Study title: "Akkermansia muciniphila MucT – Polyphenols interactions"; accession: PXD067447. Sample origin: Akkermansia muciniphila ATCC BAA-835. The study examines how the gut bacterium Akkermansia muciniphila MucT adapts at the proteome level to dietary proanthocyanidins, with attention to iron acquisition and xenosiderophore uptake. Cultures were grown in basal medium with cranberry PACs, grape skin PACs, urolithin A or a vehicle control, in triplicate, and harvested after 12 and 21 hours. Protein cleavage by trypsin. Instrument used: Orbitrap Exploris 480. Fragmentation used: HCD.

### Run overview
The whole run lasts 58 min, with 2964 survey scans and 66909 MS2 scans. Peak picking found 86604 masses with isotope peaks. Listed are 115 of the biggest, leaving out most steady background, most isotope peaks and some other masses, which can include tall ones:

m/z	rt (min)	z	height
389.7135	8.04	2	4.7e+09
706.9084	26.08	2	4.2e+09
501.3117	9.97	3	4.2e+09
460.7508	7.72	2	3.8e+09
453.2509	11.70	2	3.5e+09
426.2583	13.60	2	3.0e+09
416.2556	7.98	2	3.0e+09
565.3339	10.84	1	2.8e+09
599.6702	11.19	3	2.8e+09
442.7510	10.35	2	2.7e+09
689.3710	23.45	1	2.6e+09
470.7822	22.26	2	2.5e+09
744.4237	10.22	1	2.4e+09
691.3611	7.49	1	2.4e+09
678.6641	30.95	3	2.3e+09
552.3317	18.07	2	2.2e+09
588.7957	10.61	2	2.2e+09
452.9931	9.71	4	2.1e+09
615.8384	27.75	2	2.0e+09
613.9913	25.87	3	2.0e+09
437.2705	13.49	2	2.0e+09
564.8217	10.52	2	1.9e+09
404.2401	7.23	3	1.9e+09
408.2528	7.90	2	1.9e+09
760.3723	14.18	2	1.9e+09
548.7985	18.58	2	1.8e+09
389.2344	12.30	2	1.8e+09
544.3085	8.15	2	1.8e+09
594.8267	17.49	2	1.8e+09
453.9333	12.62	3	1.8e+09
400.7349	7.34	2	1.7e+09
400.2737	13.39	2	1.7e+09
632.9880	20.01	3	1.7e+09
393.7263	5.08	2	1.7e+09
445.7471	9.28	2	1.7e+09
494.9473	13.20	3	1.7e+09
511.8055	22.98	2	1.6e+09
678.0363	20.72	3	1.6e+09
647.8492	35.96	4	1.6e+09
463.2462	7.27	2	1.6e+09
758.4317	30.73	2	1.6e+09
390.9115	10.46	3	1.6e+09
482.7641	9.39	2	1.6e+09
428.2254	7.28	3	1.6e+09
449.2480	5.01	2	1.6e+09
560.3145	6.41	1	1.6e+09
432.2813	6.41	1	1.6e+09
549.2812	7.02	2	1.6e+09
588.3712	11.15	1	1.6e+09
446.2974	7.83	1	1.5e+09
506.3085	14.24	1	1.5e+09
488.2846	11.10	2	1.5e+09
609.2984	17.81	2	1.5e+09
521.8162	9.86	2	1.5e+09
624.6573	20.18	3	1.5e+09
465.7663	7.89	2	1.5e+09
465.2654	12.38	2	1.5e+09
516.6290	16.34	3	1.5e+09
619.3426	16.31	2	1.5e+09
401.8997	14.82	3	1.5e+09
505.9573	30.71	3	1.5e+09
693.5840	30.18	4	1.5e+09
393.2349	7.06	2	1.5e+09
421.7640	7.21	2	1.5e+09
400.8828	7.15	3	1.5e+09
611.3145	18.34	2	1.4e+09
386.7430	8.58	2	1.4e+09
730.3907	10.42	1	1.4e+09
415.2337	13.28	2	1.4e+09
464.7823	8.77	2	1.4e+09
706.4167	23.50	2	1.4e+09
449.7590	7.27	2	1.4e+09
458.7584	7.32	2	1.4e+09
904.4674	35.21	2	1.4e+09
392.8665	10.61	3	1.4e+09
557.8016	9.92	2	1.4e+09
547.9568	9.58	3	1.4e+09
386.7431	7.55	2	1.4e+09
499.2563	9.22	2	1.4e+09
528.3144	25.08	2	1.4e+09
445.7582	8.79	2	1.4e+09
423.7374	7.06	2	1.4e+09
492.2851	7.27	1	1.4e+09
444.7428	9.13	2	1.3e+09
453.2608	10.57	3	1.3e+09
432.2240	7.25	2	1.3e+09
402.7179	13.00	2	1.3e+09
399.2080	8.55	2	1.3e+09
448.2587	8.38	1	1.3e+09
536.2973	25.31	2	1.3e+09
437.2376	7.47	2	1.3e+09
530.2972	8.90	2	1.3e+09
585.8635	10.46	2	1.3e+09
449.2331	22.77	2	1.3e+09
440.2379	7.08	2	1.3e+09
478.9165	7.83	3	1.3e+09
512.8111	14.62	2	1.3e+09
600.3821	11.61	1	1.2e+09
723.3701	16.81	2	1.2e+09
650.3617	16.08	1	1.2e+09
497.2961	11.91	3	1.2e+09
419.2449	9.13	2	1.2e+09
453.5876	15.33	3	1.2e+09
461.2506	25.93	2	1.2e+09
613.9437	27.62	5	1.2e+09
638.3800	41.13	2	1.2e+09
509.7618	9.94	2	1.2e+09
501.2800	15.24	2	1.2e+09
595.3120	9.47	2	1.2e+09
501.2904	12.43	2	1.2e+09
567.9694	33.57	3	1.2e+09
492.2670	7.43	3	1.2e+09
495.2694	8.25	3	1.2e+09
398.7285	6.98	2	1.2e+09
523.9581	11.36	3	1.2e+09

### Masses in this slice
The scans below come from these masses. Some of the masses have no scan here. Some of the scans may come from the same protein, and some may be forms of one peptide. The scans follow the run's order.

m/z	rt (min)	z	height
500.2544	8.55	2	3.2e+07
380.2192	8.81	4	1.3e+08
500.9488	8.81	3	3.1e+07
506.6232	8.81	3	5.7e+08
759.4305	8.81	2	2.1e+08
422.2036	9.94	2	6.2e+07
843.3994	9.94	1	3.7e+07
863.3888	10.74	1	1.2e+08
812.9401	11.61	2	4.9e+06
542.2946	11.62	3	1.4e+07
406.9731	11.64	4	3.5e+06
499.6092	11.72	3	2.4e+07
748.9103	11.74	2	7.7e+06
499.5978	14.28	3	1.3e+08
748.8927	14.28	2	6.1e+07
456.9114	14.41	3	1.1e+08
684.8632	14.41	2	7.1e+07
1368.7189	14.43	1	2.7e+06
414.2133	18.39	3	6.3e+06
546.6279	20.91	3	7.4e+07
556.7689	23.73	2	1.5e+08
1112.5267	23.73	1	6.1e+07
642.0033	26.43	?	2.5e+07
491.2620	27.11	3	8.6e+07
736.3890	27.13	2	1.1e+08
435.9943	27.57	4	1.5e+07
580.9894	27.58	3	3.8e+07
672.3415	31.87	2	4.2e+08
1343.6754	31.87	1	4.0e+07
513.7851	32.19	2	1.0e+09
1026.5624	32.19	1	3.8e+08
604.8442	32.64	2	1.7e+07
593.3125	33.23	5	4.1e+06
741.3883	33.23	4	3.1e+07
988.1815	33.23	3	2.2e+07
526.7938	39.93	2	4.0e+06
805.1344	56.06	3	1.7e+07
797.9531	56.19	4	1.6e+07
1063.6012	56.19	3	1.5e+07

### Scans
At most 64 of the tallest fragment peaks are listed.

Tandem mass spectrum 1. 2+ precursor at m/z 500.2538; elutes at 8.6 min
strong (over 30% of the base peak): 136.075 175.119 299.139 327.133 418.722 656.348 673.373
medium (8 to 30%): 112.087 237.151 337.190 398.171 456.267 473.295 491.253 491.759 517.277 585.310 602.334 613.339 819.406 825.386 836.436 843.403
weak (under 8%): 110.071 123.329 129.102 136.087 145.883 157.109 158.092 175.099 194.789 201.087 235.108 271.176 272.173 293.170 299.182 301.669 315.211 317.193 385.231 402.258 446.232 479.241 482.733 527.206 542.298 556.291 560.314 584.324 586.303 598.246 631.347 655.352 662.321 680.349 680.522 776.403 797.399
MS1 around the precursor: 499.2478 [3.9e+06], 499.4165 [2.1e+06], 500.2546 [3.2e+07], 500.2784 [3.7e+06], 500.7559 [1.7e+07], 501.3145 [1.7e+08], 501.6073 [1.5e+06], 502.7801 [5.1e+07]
Fragment assignments:
m/z 175.119: y1
m/z 402.258: y3
m/z 473.295: y4
m/z 237.151: y4++
m/z 602.334: y5
m/z 301.669: y5++
m/z 673.373: y6
m/z 337.190: y6++
m/z 836.436: y7
m/z 418.722: y7++
m/z 327.133: b2
m/z 398.171: b3
m/z 527.206: b4
m/z 598.246: b5
m/z 825.386: b7
m/z 157.109: y1-H2O
m/z 158.092: y1-NH3
m/z 385.231: y3-NH3
m/z 456.267: y4-NH3
m/z 584.324: y5-H2O
m/z 585.310: y5-NH3
m/z 656.348: y6-NH3
m/z 819.406: y7-NH3
m/z 299.139: a2
m/z 491.253: precursor-H2O++
m/z 201.087: int(AE)
m/z 235.108: int(YA)
m/z 299.182: int(AAR)
m/z 112.087: imm(R-NH3)
m/z 136.075: imm(Y)
Likeliest peptide: YYAEAARR (confident, 99%)
Source protein: Small ribosomal subunit protein uS4 (rpsD, B2UNG3)

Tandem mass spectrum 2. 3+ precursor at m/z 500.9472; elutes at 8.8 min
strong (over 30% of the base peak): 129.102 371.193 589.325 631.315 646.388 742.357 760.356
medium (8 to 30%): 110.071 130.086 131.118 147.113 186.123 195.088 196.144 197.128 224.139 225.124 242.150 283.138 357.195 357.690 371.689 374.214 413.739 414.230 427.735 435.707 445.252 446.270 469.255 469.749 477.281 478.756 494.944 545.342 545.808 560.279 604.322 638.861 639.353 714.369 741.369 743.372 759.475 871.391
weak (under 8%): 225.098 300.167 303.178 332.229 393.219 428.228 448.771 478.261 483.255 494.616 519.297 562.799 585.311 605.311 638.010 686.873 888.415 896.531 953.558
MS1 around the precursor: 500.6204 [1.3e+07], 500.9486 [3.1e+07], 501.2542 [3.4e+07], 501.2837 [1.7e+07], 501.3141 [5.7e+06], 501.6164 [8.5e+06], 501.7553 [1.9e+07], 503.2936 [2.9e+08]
Fragment assignments:
m/z 147.113: y1
m/z 332.229: y3
m/z 446.270: y4
m/z 545.342: y5
m/z 646.388: y6
m/z 759.475: y7
m/z 896.531: y8
m/z 448.771: y8++
m/z 953.558: y9
m/z 477.281: y9++
m/z 545.808: y10++
m/z 589.325: y11++
m/z 638.861: y12++
m/z 225.124: b2
m/z 605.311: b6
m/z 742.357: b7
m/z 371.689: b7++
m/z 428.228: b8++
m/z 478.756: b9++
m/z 585.311: b11++
m/z 129.102: y1-H2O
m/z 130.086: y1-NH3
m/z 393.219: b4-H2O
m/z 469.749: b9-H2O++
m/z 197.128: a2
m/z 714.369: a7
m/z 494.944: precursor-H2O+++
m/z 300.167: int(NGK)
m/z 110.071: imm(H)
Likeliest peptide: [-17.0265]-QLVSHGHITVNGKK (confident, 99%)
Source protein: Small ribosomal subunit protein uS4 (rpsD, B2UNG3)
Probable second peptide in the scan: LQEADAAGAR, charge 2, m/z 501.25; its peaks: b2 242.150, y3 303.178, b3 371.193, y4 374.214, y5 445.252, y6 560.279, y7 631.315, y8 760.356, y9 888.415

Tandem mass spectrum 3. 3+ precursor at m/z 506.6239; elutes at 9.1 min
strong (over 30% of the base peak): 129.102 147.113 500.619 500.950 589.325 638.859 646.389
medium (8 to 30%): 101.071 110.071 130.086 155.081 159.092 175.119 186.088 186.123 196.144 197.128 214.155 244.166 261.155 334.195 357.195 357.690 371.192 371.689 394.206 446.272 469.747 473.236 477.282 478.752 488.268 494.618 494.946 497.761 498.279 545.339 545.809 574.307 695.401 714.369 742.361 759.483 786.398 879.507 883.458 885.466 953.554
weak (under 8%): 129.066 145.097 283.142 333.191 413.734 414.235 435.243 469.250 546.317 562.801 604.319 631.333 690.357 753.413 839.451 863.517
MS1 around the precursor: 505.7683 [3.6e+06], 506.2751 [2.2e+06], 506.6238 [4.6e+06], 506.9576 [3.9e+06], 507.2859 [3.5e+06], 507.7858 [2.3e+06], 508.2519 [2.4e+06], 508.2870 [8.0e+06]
Against scan 2, this peptide measures about 17.03 Da heavier. The peaks in common include scan 2's y4, y5, y6, y9, y9++, y10++, y11++ and y12++.
Fragment assignments:
m/z 147.113: y1
m/z 446.272: y4
m/z 545.339: y5
m/z 646.389: y6
m/z 953.554: y9
m/z 477.282: y9++
m/z 545.809: y10++
m/z 589.325: y11++
m/z 638.859: y12++
m/z 695.401: y13++
m/z 129.102: y1-H2O
m/z 130.086: y1-NH3
m/z 879.507: y8-NH3
m/z 604.319: b6-H2O
m/z 742.361: b7-NH3
m/z 371.192: b7-H2O++
m/z 371.689: b7-NH3++
m/z 478.752: b9-NH3++
m/z 101.071: a1
m/z 214.155: a2
m/z 500.619: precursor-H2O+++
m/z 500.950: precursor-NH3+++
m/z 186.123: int(GK)
m/z 110.071: imm(H)
Likeliest peptide: QLVSHGHITVNGKK (confident, 99%)
Source protein: Small ribosomal subunit protein uS4 (rpsD, B2UNG3)

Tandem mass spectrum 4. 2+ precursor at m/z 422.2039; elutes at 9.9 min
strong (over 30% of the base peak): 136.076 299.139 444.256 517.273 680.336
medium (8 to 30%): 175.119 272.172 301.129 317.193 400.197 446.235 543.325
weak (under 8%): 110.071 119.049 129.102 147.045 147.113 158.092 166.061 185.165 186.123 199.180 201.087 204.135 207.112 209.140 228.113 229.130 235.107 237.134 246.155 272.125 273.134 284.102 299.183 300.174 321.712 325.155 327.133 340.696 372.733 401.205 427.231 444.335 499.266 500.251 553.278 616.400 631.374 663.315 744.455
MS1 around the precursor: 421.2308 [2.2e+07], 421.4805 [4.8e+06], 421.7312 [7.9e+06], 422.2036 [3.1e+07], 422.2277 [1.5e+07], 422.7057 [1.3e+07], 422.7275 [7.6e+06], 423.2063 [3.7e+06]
Relative to scan 1, the neutral mass is about 156.10 Da lighter. Recurring here: scan 1's b2 and y1. Moved by the same mass: that scan's y3 to 246.155 (y2 here), y4 to 317.193 (y3 here), y5 to 446.235 (y4 here), y6 to 517.273 (y5 here), y7 to 680.336 (y6 here).
Fragment assignments:
m/z 175.119: y1
m/z 246.155: y2
m/z 317.193: y3
m/z 446.235: y4
m/z 517.273: y5
m/z 680.336: y6
m/z 327.133: b2
m/z 158.092: y1-NH3
m/z 229.130: y2-NH3
m/z 299.183: y3-H2O
m/z 499.266: y5-H2O
m/z 500.251: y5-NH3
m/z 663.315: y6-NH3
m/z 299.139: a2
m/z 201.087: int(AE)
m/z 207.112: int(YA-CO)
m/z 235.107: int(YA)
m/z 272.125: int(AEA)
m/z 136.076: imm(Y)
Likeliest peptide: YYAEAAR (confident, 99%)
Source protein: Small ribosomal subunit protein uS4 (rpsD, B2UNG3)

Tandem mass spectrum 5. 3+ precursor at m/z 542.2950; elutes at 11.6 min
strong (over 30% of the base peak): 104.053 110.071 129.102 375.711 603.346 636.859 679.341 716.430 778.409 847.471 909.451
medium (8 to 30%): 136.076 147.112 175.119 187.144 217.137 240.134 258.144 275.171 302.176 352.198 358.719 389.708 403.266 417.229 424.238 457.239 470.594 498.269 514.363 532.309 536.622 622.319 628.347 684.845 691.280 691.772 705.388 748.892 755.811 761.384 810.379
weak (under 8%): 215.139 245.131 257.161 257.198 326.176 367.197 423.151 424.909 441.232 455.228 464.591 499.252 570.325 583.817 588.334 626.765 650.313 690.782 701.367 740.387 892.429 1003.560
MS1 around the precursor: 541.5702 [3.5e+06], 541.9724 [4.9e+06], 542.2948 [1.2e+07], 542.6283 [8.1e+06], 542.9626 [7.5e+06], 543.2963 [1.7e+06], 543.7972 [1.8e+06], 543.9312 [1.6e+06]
Fragment assignments:
m/z 147.112: y1
m/z 275.171: y2
m/z 403.266: y3
m/z 532.309: y4
m/z 603.346: y5
m/z 302.176: y5++
m/z 716.430: y6
m/z 358.719: y6++
m/z 847.471: y7
m/z 424.238: y7++
m/z 1003.560: y9
m/z 583.817: y10++
m/z 684.845: y12++
m/z 748.892: y13++
m/z 257.198: b2
m/z 129.102: b2++
m/z 622.319: b5
m/z 679.341: b6
m/z 778.409: b7
m/z 389.708: b7++
m/z 909.451: b8
m/z 455.228: b8++
m/z 257.161: y2-H2O
m/z 258.144: y2-NH3
m/z 761.384: b7-NH3
m/z 892.429: b8-NH3
m/z 536.622: precursor-NH3+++
m/z 217.137: int(ML-CO)
m/z 245.131: int(ML)
m/z 423.151: int(SDYG)
m/z 457.239: int(AEKQ)
m/z 104.053: imm(M)
m/z 136.076: imm(Y)
Likeliest peptide: KKSDYGVMLAEKQK (confident, 99%)
Source protein: Small ribosomal subunit protein uS4 (rpsD, B2UNG3)

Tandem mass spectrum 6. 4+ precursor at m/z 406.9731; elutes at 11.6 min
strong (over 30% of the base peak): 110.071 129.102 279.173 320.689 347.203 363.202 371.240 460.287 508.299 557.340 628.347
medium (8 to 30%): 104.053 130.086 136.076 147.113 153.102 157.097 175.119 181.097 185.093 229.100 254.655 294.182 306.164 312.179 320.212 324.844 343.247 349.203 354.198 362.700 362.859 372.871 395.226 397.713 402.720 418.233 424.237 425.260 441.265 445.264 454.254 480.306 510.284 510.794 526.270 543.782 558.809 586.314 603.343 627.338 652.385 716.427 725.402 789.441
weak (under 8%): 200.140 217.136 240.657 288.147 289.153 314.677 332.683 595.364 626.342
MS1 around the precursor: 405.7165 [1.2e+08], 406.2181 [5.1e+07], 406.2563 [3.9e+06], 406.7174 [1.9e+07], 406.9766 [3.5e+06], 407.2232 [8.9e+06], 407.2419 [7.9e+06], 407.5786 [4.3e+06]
The same neutral mass as scan 5, in a different charge state and at about the same time. Shared peaks include that scan's b2++, y1, y5, y6 and y7++.
Fragment assignments:
m/z 147.113: y1
m/z 603.343: y5
m/z 716.427: y6
m/z 424.237: y7++
m/z 129.102: b2++
m/z 130.086: y1-NH3
m/z 586.314: y5-NH3
m/z 104.053: imm(M)
m/z 136.076: imm(Y)
Likeliest peptide: KKSDYGVMLAEKQK (fairly confident, 90%)
Source protein: Small ribosomal subunit protein uS4 (rpsD, B2UNG3)

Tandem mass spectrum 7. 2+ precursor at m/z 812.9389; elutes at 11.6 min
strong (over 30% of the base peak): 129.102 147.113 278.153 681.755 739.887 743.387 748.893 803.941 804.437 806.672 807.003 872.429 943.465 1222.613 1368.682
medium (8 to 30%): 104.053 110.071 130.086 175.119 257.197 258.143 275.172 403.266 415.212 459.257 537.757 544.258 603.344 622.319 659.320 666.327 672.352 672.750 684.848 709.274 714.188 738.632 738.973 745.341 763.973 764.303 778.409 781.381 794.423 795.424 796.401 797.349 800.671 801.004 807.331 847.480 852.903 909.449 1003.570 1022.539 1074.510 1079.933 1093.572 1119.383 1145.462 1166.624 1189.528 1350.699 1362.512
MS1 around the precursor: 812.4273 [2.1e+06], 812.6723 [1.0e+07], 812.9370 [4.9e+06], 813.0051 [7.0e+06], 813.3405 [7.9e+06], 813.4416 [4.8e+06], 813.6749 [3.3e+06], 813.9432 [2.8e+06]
The same neutral mass as scan 5, at another charge and at about the same time. Recurring here: scan 5's b8, y1, y2, y3, y5, y9, y12++ and y13++.
Fragment assignments:
m/z 147.113: y1
m/z 275.172: y2
m/z 403.266: y3
m/z 603.344: y5
m/z 1003.570: y9
m/z 1166.624: y10
m/z 1368.682: y12
m/z 684.848: y12++
m/z 748.893: y13++
m/z 257.197: b2
m/z 459.257: b4
m/z 622.319: b5
m/z 778.409: b7
m/z 909.449: b8
m/z 1022.539: b9
m/z 1093.572: b10
m/z 1222.613: b11
m/z 1350.699: b12
m/z 739.887: b13++
m/z 129.102: y1-H2O
m/z 130.086: y1-NH3
m/z 258.143: y2-NH3
m/z 803.941: precursor-H2O++
m/z 104.053: imm(M)
m/z 804.437: precursor-H2O++ isotope
Likeliest peptide: KKSDYGVMLAEKQK (confident, 99%)
Source protein: Small ribosomal subunit protein uS4 (rpsD, B2UNG3)

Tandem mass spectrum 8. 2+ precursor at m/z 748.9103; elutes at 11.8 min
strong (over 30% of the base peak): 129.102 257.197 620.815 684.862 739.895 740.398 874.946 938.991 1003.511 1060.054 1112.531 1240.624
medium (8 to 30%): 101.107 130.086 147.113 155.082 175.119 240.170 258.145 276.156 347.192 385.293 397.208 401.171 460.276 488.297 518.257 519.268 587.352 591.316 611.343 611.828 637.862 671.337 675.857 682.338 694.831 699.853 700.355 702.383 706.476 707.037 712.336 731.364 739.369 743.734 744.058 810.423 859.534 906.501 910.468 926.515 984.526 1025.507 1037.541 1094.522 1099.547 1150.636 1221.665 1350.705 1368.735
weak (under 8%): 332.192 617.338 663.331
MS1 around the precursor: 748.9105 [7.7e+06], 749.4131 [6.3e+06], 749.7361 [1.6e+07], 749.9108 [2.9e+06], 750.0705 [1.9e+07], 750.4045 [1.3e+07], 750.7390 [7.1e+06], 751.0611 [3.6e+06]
Fragment assignments:
m/z 147.113: y1
m/z 276.156: y2
m/z 347.192: y3
m/z 460.276: y4
m/z 591.316: y5
m/z 910.468: y8
m/z 1025.507: y9
m/z 1112.531: y10
m/z 1240.624: y11
m/z 620.815: y11++
m/z 684.862: y12++
m/z 257.197: b2
m/z 385.293: b3
m/z 587.352: b5
m/z 906.501: b8
m/z 1037.541: b9
m/z 1150.636: b10
m/z 1221.665: b11
m/z 611.343: b11++
m/z 1350.705: b12
m/z 675.857: b12++
m/z 129.102: y1-H2O
m/z 130.086: y1-NH3
m/z 258.145: y2-H2O
m/z 1094.522: y10-H2O
m/z 240.170: b2-NH3
m/z 101.107: a1
m/z 740.398: precursor-NH3++
Likeliest peptide: KKKSDYGVMLAEK (confident, 99%)
Source protein: Small ribosomal subunit protein uS4 (rpsD, B2UNG3)

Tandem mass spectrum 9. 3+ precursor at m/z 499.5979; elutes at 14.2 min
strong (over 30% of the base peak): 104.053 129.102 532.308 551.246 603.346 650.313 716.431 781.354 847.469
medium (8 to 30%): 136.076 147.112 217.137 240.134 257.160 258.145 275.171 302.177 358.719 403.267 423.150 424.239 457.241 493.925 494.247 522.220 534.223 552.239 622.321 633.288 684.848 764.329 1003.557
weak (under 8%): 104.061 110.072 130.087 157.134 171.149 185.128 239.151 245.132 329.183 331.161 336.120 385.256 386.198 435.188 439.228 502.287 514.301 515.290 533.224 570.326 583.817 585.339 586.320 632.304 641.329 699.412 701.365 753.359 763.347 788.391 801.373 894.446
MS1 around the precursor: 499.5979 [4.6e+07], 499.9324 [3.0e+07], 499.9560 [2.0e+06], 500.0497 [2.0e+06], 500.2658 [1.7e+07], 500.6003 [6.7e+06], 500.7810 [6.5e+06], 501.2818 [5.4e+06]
Relative to scan 5, this peptide measures about 128.09 Da lighter. Shared peaks include scan 5's y5++, y6, y6++, y7, y7++, y9, y10++ and y12++. Moved by the same mass: scan 5's b6 to 551.246 (b5 here), b7 to 650.313 (b6 here), b8 to 781.354 (b7 here).
Fragment assignments:
m/z 147.112: y1
m/z 275.171: y2
m/z 403.267: y3
m/z 532.308: y4
m/z 603.346: y5
m/z 302.177: y5++
m/z 716.431: y6
m/z 358.719: y6++
m/z 847.469: y7
m/z 424.239: y7++
m/z 1003.557: y9
m/z 502.287: y9++
m/z 583.817: y10++
m/z 641.329: y11++
m/z 684.848: y12++
m/z 331.161: b3
m/z 551.246: b5
m/z 650.313: b6
m/z 781.354: b7
m/z 894.446: b8
m/z 129.102: y1-H2O
m/z 130.087: y1-NH3
m/z 257.160: y2-H2O
m/z 258.145: y2-NH3
m/z 385.256: y3-H2O
m/z 514.301: y4-H2O
m/z 585.339: y5-H2O
m/z 586.320: y5-NH3
m/z 534.223: b5-NH3
m/z 632.304: b6-H2O
m/z 633.288: b6-NH3
m/z 763.347: b7-H2O
m/z 764.329: b7-NH3
m/z 622.321: a6
m/z 753.359: a7
m/z 493.925: precursor-NH3+++
m/z 157.134: int(LA-CO)
m/z 185.128: int(LA)
m/z 217.137: int(ML-CO)
m/z 245.132: int(ML)
m/z 329.183: int(AEK)
m/z 336.120: int(DYG)
m/z 423.150: int(SDYG)
m/z 435.188: int(DYGV)
m/z 457.241: int(AEKQ)
m/z 104.053: imm(M)
m/z 136.076: imm(Y)
Likeliest peptide: KSDYGVMLAEKQK (confident, 99%)
Source protein: Small ribosomal subunit protein uS4 (rpsD, B2UNG3)

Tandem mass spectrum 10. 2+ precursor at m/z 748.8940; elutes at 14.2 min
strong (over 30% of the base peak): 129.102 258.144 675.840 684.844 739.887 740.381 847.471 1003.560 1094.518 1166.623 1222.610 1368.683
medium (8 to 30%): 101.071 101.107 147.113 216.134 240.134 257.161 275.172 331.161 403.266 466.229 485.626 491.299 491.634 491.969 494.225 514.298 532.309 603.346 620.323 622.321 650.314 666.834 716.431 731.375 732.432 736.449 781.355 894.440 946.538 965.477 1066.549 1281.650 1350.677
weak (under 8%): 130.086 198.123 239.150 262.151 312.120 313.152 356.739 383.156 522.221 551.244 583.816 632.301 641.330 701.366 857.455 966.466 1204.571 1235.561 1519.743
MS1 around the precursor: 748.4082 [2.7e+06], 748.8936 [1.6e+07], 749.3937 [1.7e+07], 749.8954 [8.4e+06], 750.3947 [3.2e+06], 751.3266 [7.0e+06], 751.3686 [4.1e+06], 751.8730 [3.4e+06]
Same neutral mass as scan 9, at another charge and at about the same time. Shared peaks include scan 9's y4, y5, y6, y7, y9, y10++, y11++ and y12++.
Fragment assignments:
m/z 147.113: y1
m/z 275.172: y2
m/z 403.266: y3
m/z 532.309: y4
m/z 603.346: y5
m/z 716.431: y6
m/z 847.471: y7
m/z 946.538: y8
m/z 1003.560: y9
m/z 1166.623: y10
m/z 583.816: y10++
m/z 1281.650: y11
m/z 641.330: y11++
m/z 1368.683: y12
m/z 684.844: y12++
m/z 216.134: b2
m/z 331.161: b3
m/z 494.225: b4
m/z 551.244: b5
m/z 650.314: b6
m/z 781.355: b7
m/z 894.440: b8
m/z 965.477: b9
m/z 1094.518: b10
m/z 1222.610: b11
m/z 1350.677: b12
m/z 675.840: b12++
m/z 129.102: y1-H2O
m/z 130.086: y1-NH3
m/z 257.161: y2-H2O
m/z 258.144: y2-NH3
m/z 514.298: y4-H2O
m/z 198.123: b2-H2O
m/z 313.152: b3-H2O
m/z 632.301: b6-H2O
m/z 666.834: b12-H2O++
m/z 101.107: a1
m/z 466.229: a4
m/z 622.321: a6
m/z 739.887: precursor-H2O++
m/z 740.381: precursor-NH3++
m/z 101.071: imm(Q)
Likeliest peptide: KSDYGVMLAEKQK (confident, 99%)
Source protein: Small ribosomal subunit protein uS4 (rpsD, B2UNG3)

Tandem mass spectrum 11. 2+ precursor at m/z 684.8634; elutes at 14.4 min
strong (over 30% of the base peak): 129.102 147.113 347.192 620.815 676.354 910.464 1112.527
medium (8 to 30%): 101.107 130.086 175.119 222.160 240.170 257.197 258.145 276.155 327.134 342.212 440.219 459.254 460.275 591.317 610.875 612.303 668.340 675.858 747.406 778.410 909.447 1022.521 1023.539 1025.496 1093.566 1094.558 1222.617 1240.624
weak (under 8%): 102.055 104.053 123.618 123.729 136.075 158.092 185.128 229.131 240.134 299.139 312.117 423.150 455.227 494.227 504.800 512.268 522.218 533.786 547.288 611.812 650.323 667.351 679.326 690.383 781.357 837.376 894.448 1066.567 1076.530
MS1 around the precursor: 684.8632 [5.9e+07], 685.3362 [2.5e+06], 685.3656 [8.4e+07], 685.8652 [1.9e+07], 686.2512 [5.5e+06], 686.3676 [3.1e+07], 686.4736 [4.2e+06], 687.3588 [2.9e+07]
Compared with scan 8, the neutral mass is about 128.09 Da lighter. Shared peaks include that scan's y3, y4, y5, y8, y9, y10, y11 and y11++. Shifted by that mass: scan 8's b5 to 459.254 (b4 here), b8 to 778.410 (b7 here), b9 to 909.447 (b8 here), b10 to 1022.521 (b9 here), b11 to 1093.566 (b10 here).
Fragment assignments:
m/z 147.113: y1
m/z 276.155: y2
m/z 347.192: y3
m/z 460.275: y4
m/z 591.317: y5
m/z 690.383: y6
m/z 747.406: y7
m/z 910.464: y8
m/z 1025.496: y9
m/z 1112.527: y10
m/z 1240.624: y11
m/z 620.815: y11++
m/z 257.197: b2
m/z 459.254: b4
m/z 778.410: b7
m/z 909.447: b8
m/z 455.227: b8++
m/z 1022.521: b9
m/z 1093.566: b10
m/z 547.288: b10++
m/z 1222.617: b11
m/z 611.812: b11++
m/z 129.102: y1-H2O
m/z 130.086: y1-NH3
m/z 258.145: y2-H2O
m/z 612.303: y11-NH3++
m/z 240.170: b2-NH3
m/z 1076.530: b10-NH3
m/z 101.107: a1
m/z 675.858: precursor-H2O++
m/z 676.354: precursor-NH3++
m/z 185.128: int(LA)
m/z 423.150: int(SDYG)
m/z 102.055: imm(E)
m/z 104.053: imm(M)
m/z 136.075: imm(Y)
Likeliest peptide: KKSDYGVMLAEK (confident, 99%)
Source protein: Small ribosomal subunit protein uS4 (rpsD, B2UNG3)

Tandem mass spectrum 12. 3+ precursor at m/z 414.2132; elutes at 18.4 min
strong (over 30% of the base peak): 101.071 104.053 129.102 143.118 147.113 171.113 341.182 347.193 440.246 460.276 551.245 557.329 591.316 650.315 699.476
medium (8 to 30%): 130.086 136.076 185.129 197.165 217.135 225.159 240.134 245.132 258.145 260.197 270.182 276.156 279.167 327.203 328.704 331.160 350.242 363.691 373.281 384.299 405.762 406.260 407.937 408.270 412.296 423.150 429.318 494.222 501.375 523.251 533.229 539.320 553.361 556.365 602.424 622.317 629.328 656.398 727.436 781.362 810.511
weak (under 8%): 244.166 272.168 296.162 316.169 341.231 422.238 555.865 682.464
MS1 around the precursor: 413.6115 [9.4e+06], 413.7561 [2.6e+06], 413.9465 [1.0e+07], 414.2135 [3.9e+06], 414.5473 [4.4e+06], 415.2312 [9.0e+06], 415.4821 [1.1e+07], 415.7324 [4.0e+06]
Compared with scan 11, this peptide measures about 128.09 Da lighter. The peaks in common include scan 11's y1, y2, y3, y4 and y5. Shifted by that mass: that scan's b4 to 331.160 (b3 here), b7 to 650.315 (b6 here), b8 to 781.362 (b7 here).
Fragment assignments:
m/z 147.113: y1
m/z 276.156: y2
m/z 347.193: y3
m/z 460.276: y4
m/z 591.316: y5
m/z 296.162: y5++
m/z 331.160: b3
m/z 494.222: b4
m/z 551.245: b5
m/z 650.315: b6
m/z 781.362: b7
m/z 129.102: y1-H2O
m/z 130.086: y1-NH3
m/z 258.145: y2-H2O
m/z 533.229: b5-H2O
m/z 523.251: a5
m/z 622.317: a6
m/z 316.169: int(MLA)
m/z 423.150: int(SDYG)
m/z 104.053: imm(M)
m/z 136.076: imm(Y)
Likeliest peptide: KSDYGVMLAEK (confident, 99%)
Source protein: Small ribosomal subunit protein uS4 (rpsD, B2UNG3)
Probable second peptide in the scan: KLGIQPTKLLK, charge 3, m/z 413.61; its peaks: y2 260.197, y3 373.281, y4 501.375, y5 602.424, y6 699.476

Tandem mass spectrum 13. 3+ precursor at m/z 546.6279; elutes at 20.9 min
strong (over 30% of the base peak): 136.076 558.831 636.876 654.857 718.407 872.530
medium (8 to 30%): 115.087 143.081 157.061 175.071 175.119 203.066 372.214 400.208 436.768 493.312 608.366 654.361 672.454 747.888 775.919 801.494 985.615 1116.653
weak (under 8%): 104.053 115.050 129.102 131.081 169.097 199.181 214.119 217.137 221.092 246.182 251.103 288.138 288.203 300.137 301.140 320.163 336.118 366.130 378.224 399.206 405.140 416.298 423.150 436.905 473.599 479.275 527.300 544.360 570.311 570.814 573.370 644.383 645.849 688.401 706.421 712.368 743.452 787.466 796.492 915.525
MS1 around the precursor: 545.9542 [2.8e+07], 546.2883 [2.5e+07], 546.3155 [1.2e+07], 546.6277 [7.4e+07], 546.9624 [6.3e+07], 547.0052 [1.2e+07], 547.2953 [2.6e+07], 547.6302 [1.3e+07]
Fragment assignments:
m/z 175.119: y1
m/z 288.203: y2
m/z 416.298: y3
m/z 544.360: y4
m/z 672.454: y5
m/z 801.494: y6
m/z 872.530: y7
m/z 436.768: y7++
m/z 985.615: y8
m/z 493.312: y8++
m/z 1116.653: y9
m/z 558.831: y9++
m/z 608.366: y10++
m/z 636.876: y11++
m/z 718.407: y12++
m/z 479.275: y12+++
m/z 775.919: y13++
m/z 203.066: b2
m/z 366.130: b3
m/z 423.150: b4
m/z 405.140: b4-H2O
m/z 175.071: a2
m/z 221.092: int(YG)
m/z 288.138: int(GVM)
m/z 320.163: int(YGV)
m/z 336.118: int(DYG)
m/z 104.053: imm(M)
m/z 136.076: imm(Y)
Likeliest peptide: SDYGVMLAEKQKLR (confident, 99%)
Source protein: Small ribosomal subunit protein uS4 (rpsD, B2UNG3)
Probable second peptide in the scan: AAADPASHQVDIALTR, charge 3, m/z 545.95; its peaks: b2 143.081, b3 214.119, y5 573.370, y6 688.401, y7 787.466, y8 915.525

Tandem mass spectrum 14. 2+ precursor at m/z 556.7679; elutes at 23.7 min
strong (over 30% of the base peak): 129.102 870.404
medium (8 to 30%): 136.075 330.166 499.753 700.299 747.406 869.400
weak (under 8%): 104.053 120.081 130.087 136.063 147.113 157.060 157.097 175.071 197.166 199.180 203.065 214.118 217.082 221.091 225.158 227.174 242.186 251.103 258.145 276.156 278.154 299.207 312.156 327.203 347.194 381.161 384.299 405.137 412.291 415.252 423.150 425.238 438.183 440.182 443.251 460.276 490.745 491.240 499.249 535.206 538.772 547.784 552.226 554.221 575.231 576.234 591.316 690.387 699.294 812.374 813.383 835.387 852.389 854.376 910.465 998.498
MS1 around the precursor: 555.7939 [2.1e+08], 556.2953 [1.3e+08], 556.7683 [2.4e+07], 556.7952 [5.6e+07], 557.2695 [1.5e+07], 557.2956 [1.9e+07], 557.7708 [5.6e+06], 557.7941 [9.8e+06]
Compared with scan 12, the neutral mass is about 128.10 Da lighter. The peaks in common include that scan's y1, y2, y3, y4 and y5. Shifted by that mass: that scan's b3 to 203.065 (b2 here), b5 to 423.150 (b4 here).
Fragment assignments:
m/z 147.113: y1
m/z 276.156: y2
m/z 347.194: y3
m/z 460.276: y4
m/z 591.316: y5
m/z 690.387: y6
m/z 747.406: y7
m/z 910.465: y8
m/z 203.065: b2
m/z 423.150: b4
m/z 129.102: y1-H2O
m/z 130.087: y1-NH3
m/z 258.145: y2-H2O
m/z 330.166: y3-NH3
m/z 443.251: y4-NH3
m/z 405.137: b4-H2O
m/z 175.071: a2
m/z 104.053: imm(M)
m/z 136.075: imm(Y)
Likeliest peptide: SDYGVMLAEK (confident, 99%)
Source protein: Small ribosomal subunit protein uS4 (rpsD, B2UNG3)
Probable second peptide in the scan: LKGLFNGCMK, charge 2, m/z 555.80; its peaks: b2 242.186, y2 278.154, b3 299.207, y3 381.161, b4 412.291, y4 438.183, y5 552.226, y6 699.294, y7 812.374, y8 869.400

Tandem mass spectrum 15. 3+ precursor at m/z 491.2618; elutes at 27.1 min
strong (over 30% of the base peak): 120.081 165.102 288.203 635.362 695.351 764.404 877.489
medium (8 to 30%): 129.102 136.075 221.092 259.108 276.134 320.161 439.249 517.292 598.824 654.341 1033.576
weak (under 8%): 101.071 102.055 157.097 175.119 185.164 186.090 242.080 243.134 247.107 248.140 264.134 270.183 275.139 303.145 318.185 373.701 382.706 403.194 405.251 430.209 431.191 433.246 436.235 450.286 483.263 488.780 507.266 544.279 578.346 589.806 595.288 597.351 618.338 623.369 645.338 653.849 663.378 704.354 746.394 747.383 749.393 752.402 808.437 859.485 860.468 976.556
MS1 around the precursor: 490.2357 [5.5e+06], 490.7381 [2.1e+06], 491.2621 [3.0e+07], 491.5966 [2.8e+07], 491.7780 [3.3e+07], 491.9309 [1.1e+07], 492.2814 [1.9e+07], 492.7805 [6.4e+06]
Fragment assignments:
m/z 450.286: y3
m/z 578.346: y4
m/z 635.362: y5
m/z 318.185: y5++
m/z 764.404: y6
m/z 382.706: y6++
m/z 877.489: y7
m/z 439.249: y7++
m/z 976.556: y8
m/z 488.780: y8++
m/z 1033.576: y9
m/z 517.292: y9++
m/z 598.824: y10++
m/z 276.134: b2
m/z 595.288: b5
m/z 129.102: y1-H2O
m/z 618.338: y5-NH3
m/z 746.394: y6-H2O
m/z 747.383: y6-NH3
m/z 373.701: y6-H2O++
m/z 859.485: y7-H2O
m/z 860.468: y7-NH3
m/z 653.849: y11-H2O++
m/z 259.108: b2-NH3
m/z 248.140: a2
m/z 157.097: int(GV)
m/z 221.092: int(YG)
m/z 243.134: int(LE)
m/z 270.183: int(GVL)
m/z 320.161: int(YGV)
m/z 433.246: int(YGVL)
m/z 101.071: imm(Q)
m/z 102.055: imm(E)
m/z 120.081: imm(F)
m/z 136.075: imm(Y)
Likeliest peptide: FQYGVLEGQFRK (confident, 99%)
Source protein: Small ribosomal subunit protein uS4 (rpsD, B2UNG3)

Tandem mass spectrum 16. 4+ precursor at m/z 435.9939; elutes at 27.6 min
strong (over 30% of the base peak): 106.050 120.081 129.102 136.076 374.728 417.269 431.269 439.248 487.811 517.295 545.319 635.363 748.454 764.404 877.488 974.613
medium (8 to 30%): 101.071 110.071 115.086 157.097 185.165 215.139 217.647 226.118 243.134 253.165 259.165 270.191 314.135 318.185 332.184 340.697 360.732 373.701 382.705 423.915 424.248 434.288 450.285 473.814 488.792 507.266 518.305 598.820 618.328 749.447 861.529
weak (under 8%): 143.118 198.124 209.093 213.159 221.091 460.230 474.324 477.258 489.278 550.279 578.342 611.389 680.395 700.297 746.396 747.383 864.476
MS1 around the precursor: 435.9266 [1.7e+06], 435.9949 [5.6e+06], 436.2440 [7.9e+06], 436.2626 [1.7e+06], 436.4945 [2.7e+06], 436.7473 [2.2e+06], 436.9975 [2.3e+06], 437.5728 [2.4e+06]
Relative to scan 15, the neutral mass is about 269.18 Da heavier. Shared peaks include scan 15's y5++, y6, y6++, y7, y7++, y8++, y9++ and y10++. Shifted by that mass: that scan's b2 to 545.319 (b4 here), b5 to 864.476 (b7 here).
Fragment assignments:
m/z 450.285: y3
m/z 578.342: y4
m/z 635.363: y5
m/z 318.185: y5++
m/z 764.404: y6
m/z 382.705: y6++
m/z 877.488: y7
m/z 439.248: y7++
m/z 488.792: y8++
m/z 517.295: y9++
m/z 598.820: y10++
m/z 270.191: b2
m/z 417.269: b3
m/z 545.319: b4
m/z 864.476: b7
m/z 489.278: b8++
m/z 129.102: y1-H2O
m/z 618.328: y5-NH3
m/z 746.396: y6-H2O
m/z 373.701: y6-H2O++
m/z 253.165: b2-NH3
m/z 747.383: b6-H2O
m/z 157.097: int(GV)
m/z 185.165: int(VL-CO)
m/z 213.159: int(VL)
m/z 215.139: int(LE-CO)
m/z 221.091: int(YG)
m/z 243.134: int(LE)
m/z 101.071: imm(Q)
m/z 120.081: imm(F)
m/z 136.076: imm(Y)
Likeliest peptide: LRFQYGVLEGQFRK (confident, 99%)
Source protein: Small ribosomal subunit protein uS4 (rpsD, B2UNG3)

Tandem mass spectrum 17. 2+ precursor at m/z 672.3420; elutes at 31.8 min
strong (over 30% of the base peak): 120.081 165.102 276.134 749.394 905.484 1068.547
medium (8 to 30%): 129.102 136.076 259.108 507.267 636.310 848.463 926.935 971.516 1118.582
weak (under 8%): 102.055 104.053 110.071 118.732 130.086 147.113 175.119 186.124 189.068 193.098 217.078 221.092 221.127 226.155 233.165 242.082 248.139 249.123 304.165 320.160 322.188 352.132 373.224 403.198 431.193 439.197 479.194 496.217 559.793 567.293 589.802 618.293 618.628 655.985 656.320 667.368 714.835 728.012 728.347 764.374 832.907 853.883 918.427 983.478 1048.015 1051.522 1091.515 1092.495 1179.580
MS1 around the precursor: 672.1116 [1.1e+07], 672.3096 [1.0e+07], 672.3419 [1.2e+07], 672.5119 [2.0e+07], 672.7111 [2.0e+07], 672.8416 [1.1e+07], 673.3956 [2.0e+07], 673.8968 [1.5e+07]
Compared with scan 15, this peptide measures about 128.09 Da lighter. Recurring here: that scan's b2. Moved by the same mass: that scan's y3 to 322.188 (y2 here), y5 to 507.267 (y4 here), y6 to 636.310 (y5 here), y7 to 749.394 (y6 here), y8 to 848.463 (y7 here).
Fragment assignments:
m/z 175.119: y1
m/z 322.188: y2
m/z 507.267: y4
m/z 636.310: y5
m/z 749.394: y6
m/z 848.463: y7
m/z 905.484: y8
m/z 1068.547: y9
m/z 276.134: b2
m/z 439.197: b3
m/z 496.217: b4
m/z 1051.522: y9-NH3
m/z 1179.580: y10-NH3
m/z 589.802: y10-H2O++
m/z 259.108: b2-NH3
m/z 479.194: b4-NH3
m/z 248.139: a2
m/z 193.098: int(YG-CO)
m/z 221.092: int(YG)
m/z 320.160: int(YGV)
m/z 102.055: imm(E)
m/z 120.081: imm(F)
m/z 136.076: imm(Y)
Likeliest peptide: FQYGVLEGQFR (confident, 99%)
Source protein: Small ribosomal subunit protein uS4 (rpsD, B2UNG3)

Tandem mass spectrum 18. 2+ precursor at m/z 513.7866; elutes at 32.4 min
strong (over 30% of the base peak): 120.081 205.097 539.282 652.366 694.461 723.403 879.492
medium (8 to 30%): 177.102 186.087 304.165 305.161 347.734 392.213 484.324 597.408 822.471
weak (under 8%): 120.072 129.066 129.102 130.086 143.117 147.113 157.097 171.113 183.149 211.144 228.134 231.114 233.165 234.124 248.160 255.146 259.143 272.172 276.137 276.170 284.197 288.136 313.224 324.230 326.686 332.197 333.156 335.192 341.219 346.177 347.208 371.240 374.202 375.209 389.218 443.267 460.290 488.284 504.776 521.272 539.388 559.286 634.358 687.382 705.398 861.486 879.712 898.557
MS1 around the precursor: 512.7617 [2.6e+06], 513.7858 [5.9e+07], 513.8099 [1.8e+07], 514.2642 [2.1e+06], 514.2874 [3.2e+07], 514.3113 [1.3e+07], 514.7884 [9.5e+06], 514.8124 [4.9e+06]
Fragment assignments:
m/z 147.113: y1
m/z 248.160: y2
m/z 335.192: y3
m/z 392.213: y4
m/z 539.282: y5
m/z 652.366: y6
m/z 326.686: y6++
m/z 723.403: y7
m/z 822.471: y8
m/z 879.492: y9
m/z 205.097: b2
m/z 304.165: b3
m/z 488.284: b5
m/z 129.102: y1-H2O
m/z 130.086: y1-NH3
m/z 374.202: y4-H2O
m/z 521.272: y5-H2O
m/z 634.358: y6-H2O
m/z 705.398: y7-H2O
m/z 861.486: y9-H2O
m/z 177.102: a2
m/z 276.170: a3
m/z 460.290: a5
m/z 504.776: precursor-H2O++
m/z 143.117: int(VA-CO)
m/z 157.097: int(GV)
m/z 171.113: int(VA)
m/z 228.134: int(GVA)
m/z 284.197: int(VAL)
m/z 332.197: int(ALF)
m/z 341.219: int(GVAL)
m/z 389.218: int(ALFG)
m/z 120.081: imm(F)
Likeliest peptide: FGVALFGSTK (confident, 99%)
Source protein: Small ribosomal subunit protein uS4 (rpsD, B2UNG3)
Probable second peptide in the scan: AGGFPLIVPR, charge 2, m/z 513.81; its peaks: b2 129.066, b3 186.087, y2 272.172, b4 333.156, y3 371.240, y4 484.324, y5 597.408, y6 694.461

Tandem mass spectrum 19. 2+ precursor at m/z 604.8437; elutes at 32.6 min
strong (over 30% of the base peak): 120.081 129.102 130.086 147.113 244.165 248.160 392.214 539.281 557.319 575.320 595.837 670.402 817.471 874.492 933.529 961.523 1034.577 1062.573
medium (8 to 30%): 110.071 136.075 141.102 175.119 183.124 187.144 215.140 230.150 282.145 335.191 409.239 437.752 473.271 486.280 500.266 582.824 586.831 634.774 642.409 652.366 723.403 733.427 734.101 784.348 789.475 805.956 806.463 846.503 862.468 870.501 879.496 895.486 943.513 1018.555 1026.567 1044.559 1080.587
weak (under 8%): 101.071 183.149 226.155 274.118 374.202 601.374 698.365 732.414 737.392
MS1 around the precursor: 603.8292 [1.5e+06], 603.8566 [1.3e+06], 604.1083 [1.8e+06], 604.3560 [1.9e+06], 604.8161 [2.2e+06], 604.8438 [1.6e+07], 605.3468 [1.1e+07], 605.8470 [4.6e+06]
Against scan 18, this peptide measures about 182.11 Da heavier. The peaks in common include that scan's y1, y2, y3, y4, y5, y6, y7 and y9. Shifted by that mass: that scan's b3 to 486.280 (b4 here), b5 to 670.402 (b6 here).
Fragment assignments:
m/z 147.113: y1
m/z 248.160: y2
m/z 335.191: y3
m/z 392.214: y4
m/z 539.281: y5
m/z 652.366: y6
m/z 723.403: y7
m/z 879.496: y9
m/z 1026.567: y10
m/z 183.124: b1
m/z 486.280: b4
m/z 557.319: b5
m/z 670.402: b6
m/z 817.471: b7
m/z 409.239: b7++
m/z 874.492: b8
m/z 437.752: b8++
m/z 961.523: b9
m/z 1062.573: b10
m/z 129.102: y1-H2O
m/z 130.086: y1-NH3
m/z 230.150: y2-H2O
m/z 374.202: y4-H2O
m/z 862.468: y9-NH3
m/z 943.513: b9-H2O
m/z 1044.559: b10-H2O
m/z 642.409: a6
m/z 789.475: a7
m/z 846.503: a8
m/z 933.529: a9
m/z 1034.577: a10
m/z 595.837: precursor-H2O++
m/z 120.081: imm(F)
Likeliest peptide: [+26.0157]-RFGVALFGSTK (fairly confident, 90%)
Source protein: Small ribosomal subunit protein uS4 (rpsD, B2UNG3)

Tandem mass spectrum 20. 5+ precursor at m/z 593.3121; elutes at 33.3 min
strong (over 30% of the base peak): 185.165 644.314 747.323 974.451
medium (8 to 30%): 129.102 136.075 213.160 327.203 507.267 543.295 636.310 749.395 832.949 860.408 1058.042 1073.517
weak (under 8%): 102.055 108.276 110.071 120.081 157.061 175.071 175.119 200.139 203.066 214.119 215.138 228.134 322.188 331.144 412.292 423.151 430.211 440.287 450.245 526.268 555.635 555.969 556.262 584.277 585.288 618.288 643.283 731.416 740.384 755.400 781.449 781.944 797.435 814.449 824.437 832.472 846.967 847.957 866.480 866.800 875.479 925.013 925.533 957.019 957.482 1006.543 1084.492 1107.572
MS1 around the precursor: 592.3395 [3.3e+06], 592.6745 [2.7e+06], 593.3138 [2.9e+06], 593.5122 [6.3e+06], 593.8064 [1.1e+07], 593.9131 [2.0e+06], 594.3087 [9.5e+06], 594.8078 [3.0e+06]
Relative to scan 13, this peptide measures about 1324.66 Da heavier. Recurring here: scan 13's b2, b4 and y1.
Fragment assignments:
m/z 175.119: y1
m/z 322.188: y2
m/z 450.245: y3
m/z 507.267: y4
m/z 636.310: y5
m/z 749.395: y6
m/z 814.449: y20+++
m/z 866.480: y22+++
m/z 203.066: b2
m/z 423.151: b4
m/z 1058.042: b18++
m/z 1107.572: b19++
m/z 526.268: y9-NH3++
m/z 175.071: a2
m/z 102.055: imm(E)
m/z 120.081: imm(F)
m/z 136.075: imm(Y)
Likeliest peptide: SDYGVMLAEKQKLRFQYGVLEGQFR (fairly confident, 90%)
Source protein: Small ribosomal subunit protein uS4 (rpsD, B2UNG3)
Probable second peptide in the scan: IVNLCPWEGR, charge 2, m/z 593.81; its peaks: b2 213.160, b3 327.203, b4 440.287, b5 543.295, y5 644.314, y6 747.323, y7 860.408, y8 974.451, y9 1073.517

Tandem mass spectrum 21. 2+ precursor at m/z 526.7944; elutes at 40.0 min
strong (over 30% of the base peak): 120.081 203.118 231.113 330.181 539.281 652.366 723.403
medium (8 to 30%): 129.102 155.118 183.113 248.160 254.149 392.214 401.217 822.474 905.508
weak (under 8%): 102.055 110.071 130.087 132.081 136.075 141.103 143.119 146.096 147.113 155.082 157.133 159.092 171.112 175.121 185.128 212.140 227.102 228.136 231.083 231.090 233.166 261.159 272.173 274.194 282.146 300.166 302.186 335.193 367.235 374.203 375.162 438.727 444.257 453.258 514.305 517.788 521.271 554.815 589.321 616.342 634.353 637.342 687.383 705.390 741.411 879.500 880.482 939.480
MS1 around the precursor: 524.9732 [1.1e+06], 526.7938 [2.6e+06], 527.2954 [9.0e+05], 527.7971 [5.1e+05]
Compared with scan 18, this peptide measures about 26.02 Da heavier. Shared peaks include that scan's y2, y3, y4, y5, y6, y7, y8 and y9. Moved by the same mass: scan 18's b2 to 231.113, b3 to 330.181, b5 to 514.305.
Fragment assignments:
m/z 147.113: y1
m/z 248.160: y2
m/z 335.193: y3
m/z 392.214: y4
m/z 539.281: y5
m/z 652.366: y6
m/z 723.403: y7
m/z 822.474: y8
m/z 879.500: y9
m/z 231.113: b2
m/z 330.181: b3
m/z 401.217: b4
m/z 514.305: b5
m/z 129.102: y1-H2O
m/z 130.087: y1-NH3
m/z 374.203: y4-H2O
m/z 521.271: y5-H2O
m/z 634.353: y6-H2O
m/z 705.390: y7-H2O
m/z 146.096: a1
m/z 203.118: a2
m/z 302.186: a3
m/z 517.788: precursor-H2O++
m/z 143.119: int(VA-CO)
m/z 157.133: int(AL-CO)
m/z 171.112: int(VA)
m/z 185.128: int(AL)
m/z 228.136: int(GVA)
m/z 233.166: int(LF-CO)
m/z 261.159: int(LF)
m/z 120.081: imm(F)
Likeliest peptide: [+26.0157]-FGVALFGSTK (fairly confident, 85%); another sequence or form (doubtful, 15%)
Source protein: Small ribosomal subunit protein uS4 (rpsD, B2UNG3)

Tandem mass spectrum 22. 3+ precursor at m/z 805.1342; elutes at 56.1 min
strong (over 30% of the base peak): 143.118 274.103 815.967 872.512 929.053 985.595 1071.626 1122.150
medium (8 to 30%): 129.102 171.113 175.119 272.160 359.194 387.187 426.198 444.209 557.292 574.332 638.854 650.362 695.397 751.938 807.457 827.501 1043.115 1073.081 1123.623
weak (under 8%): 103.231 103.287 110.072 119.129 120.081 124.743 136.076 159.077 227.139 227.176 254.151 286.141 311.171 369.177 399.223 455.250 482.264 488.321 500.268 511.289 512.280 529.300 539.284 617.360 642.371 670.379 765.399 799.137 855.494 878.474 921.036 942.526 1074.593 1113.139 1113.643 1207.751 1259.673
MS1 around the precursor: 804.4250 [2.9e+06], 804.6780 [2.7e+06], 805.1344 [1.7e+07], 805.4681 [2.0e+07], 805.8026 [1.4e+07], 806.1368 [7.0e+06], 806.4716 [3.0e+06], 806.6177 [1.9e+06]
Fragment assignments:
m/z 175.119: y1
m/z 650.362: y5
m/z 878.474: y7
m/z 574.332: y9++
m/z 638.854: y10++
m/z 695.397: y11++
m/z 751.938: y12++
m/z 815.967: y13++
m/z 872.512: y14++
m/z 929.053: y15++
m/z 985.595: y16++
m/z 1043.115: y17++
m/z 1071.626: y18++
m/z 1122.150: y19++
m/z 171.113: b2
m/z 272.160: b3
m/z 444.209: b5
m/z 557.292: b6
m/z 670.379: b7
m/z 1259.673: y10-NH3
m/z 807.457: y13-NH3++
m/z 1113.139: y19-H2O++
m/z 254.151: b3-H2O
m/z 311.171: b4-H2O
m/z 426.198: b5-H2O
m/z 539.284: b6-H2O
m/z 143.118: a2
m/z 529.300: a6
m/z 159.077: int(TG)
m/z 227.176: int(IL)
m/z 274.103: int(TGD)
m/z 286.141: int(GDI)
m/z 387.187: int(ITGD)
m/z 399.223: int(GDIL)
m/z 136.076: imm(Y)
m/z 1113.643: y19-H2O++ isotope
Likeliest peptide: GITGDILLQLLELRLDNVVYR (confident, 99%)
Source protein: Small ribosomal subunit protein uS4 (rpsD, B2UNG3)

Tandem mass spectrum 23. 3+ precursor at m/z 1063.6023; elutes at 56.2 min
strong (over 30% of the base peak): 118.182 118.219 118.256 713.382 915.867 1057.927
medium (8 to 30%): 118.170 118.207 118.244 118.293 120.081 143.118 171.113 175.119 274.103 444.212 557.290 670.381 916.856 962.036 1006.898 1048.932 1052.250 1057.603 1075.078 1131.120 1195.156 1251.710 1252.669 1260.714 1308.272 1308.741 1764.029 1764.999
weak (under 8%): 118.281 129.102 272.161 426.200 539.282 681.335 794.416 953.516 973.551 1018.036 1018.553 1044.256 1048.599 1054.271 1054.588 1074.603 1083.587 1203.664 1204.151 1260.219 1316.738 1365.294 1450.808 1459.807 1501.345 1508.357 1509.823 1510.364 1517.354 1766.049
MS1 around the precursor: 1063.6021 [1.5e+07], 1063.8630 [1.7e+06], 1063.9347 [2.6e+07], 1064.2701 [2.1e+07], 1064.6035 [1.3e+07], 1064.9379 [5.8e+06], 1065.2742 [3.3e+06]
Relative to scan 22, the neutral mass is about 775.40 Da heavier. The peaks in common include that scan's b2, b3, b5, b6, b7 and y1. Moved by the same mass, divided by the ion's charge: scan 22's y9++ to 962.036 (y16++ here), y13++ to 1203.664 (y20++ here), y14++ to 1260.219 (y21++ here), y15++ to 1316.738 (y22++ here), y19++ to 1509.823 (y26++ here).
Fragment assignments:
m/z 175.119: y1
m/z 681.335: y6
m/z 794.416: y7
m/z 713.382: y12++
m/z 962.036: y16++
m/z 1203.664: y20++
m/z 1260.219: y21++
m/z 1316.738: y22++
m/z 1509.823: y26++
m/z 1006.898: y26+++
m/z 171.113: b2
m/z 272.161: b3
m/z 444.212: b5
m/z 557.290: b6
m/z 670.381: b7
m/z 1764.029: b16
m/z 953.516: y16-NH3++
m/z 1018.036: y17-NH3++
m/z 1074.603: y18-NH3++
m/z 1131.120: y19-NH3++
m/z 1195.156: y20-NH3++
m/z 1251.710: y21-NH3++
m/z 1450.808: y25-NH3++
m/z 1501.345: y26-NH3++
m/z 426.200: b5-H2O
m/z 539.282: b6-H2O
m/z 143.118: a2
m/z 1057.603: precursor-H2O+++
m/z 1057.927: precursor-NH3+++
m/z 274.103: int(TGD)
m/z 120.081: imm(F)
m/z 1260.714: y21++ isotope
Likeliest peptide: GITGDILLQLLELRLDNVVYRLGFSNTR (fairly confident, 90%)
Source protein: Small ribosomal subunit protein uS4 (rpsD, B2UNG3)

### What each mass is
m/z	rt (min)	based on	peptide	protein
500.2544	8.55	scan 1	YYAEAARR	rpsD
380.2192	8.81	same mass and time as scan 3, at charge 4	QLVSHGHITVNGKK	rpsD
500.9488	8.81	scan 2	[-17.0265]-QLVSHGHITVNGKK	rpsD
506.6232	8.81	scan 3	QLVSHGHITVNGKK	rpsD
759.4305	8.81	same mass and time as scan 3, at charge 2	QLVSHGHITVNGKK	rpsD
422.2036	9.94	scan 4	YYAEAAR	rpsD
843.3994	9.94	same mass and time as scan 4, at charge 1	YYAEAAR	rpsD
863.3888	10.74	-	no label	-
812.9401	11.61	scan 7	KKSDYGVMLAEKQK	rpsD
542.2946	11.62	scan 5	KKSDYGVMLAEKQK	rpsD
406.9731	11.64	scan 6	KKSDYGVMLAEKQK	rpsD
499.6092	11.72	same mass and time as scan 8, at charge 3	KKKSDYGVMLAEK	rpsD
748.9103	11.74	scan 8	KKKSDYGVMLAEK	rpsD
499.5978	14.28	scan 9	KSDYGVMLAEKQK	rpsD
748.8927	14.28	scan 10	KSDYGVMLAEKQK	rpsD
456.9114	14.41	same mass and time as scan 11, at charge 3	KKSDYGVMLAEK	rpsD
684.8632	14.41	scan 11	KKSDYGVMLAEK	rpsD
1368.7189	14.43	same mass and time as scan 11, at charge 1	KKSDYGVMLAEK	rpsD
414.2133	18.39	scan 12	KSDYGVMLAEK	rpsD
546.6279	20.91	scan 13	SDYGVMLAEKQKLR	rpsD
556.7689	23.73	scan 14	SDYGVMLAEK	rpsD
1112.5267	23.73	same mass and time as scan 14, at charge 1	SDYGVMLAEK	rpsD
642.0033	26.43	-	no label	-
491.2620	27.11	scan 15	FQYGVLEGQFRK	rpsD
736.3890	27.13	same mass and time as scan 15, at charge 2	FQYGVLEGQFRK	rpsD
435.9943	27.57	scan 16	LRFQYGVLEGQFRK	rpsD
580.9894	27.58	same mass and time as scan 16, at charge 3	LRFQYGVLEGQFRK	rpsD
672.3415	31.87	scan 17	FQYGVLEGQFR	rpsD
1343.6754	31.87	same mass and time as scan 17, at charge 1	FQYGVLEGQFR	rpsD
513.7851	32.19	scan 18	FGVALFGSTK	rpsD
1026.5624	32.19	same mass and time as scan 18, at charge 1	FGVALFGSTK	rpsD
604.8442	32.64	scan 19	[+26.0157]-RFGVALFGSTK	rpsD
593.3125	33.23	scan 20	SDYGVMLAEKQKLRFQYGVLEGQFR	rpsD
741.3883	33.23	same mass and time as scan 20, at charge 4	SDYGVMLAEKQKLRFQYGVLEGQFR	rpsD
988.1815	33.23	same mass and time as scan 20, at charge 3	SDYGVMLAEKQKLRFQYGVLEGQFR	rpsD
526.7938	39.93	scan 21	[+26.0157]-FGVALFGSTK	rpsD
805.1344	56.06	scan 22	GITGDILLQLLELRLDNVVYR	rpsD
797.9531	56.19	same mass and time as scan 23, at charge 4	GITGDILLQLLELRLDNVVYRLGFSNTR	rpsD
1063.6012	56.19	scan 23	GITGDILLQLLELRLDNVVYRLGFSNTR	rpsD

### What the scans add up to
- Scans 1, 2, 3, 4, 5, 6, 7, 8, 9, 10, 11, 12, 13, 14, 15, 16, 17, 18, 19, 20, 21, 22 and 23: 18 peptides of Small ribosomal subunit protein uS4 (rpsD, B2UNG3). These scans cover residues 14-24, 43-79, 81-108 and 113-126 of its 203 residues.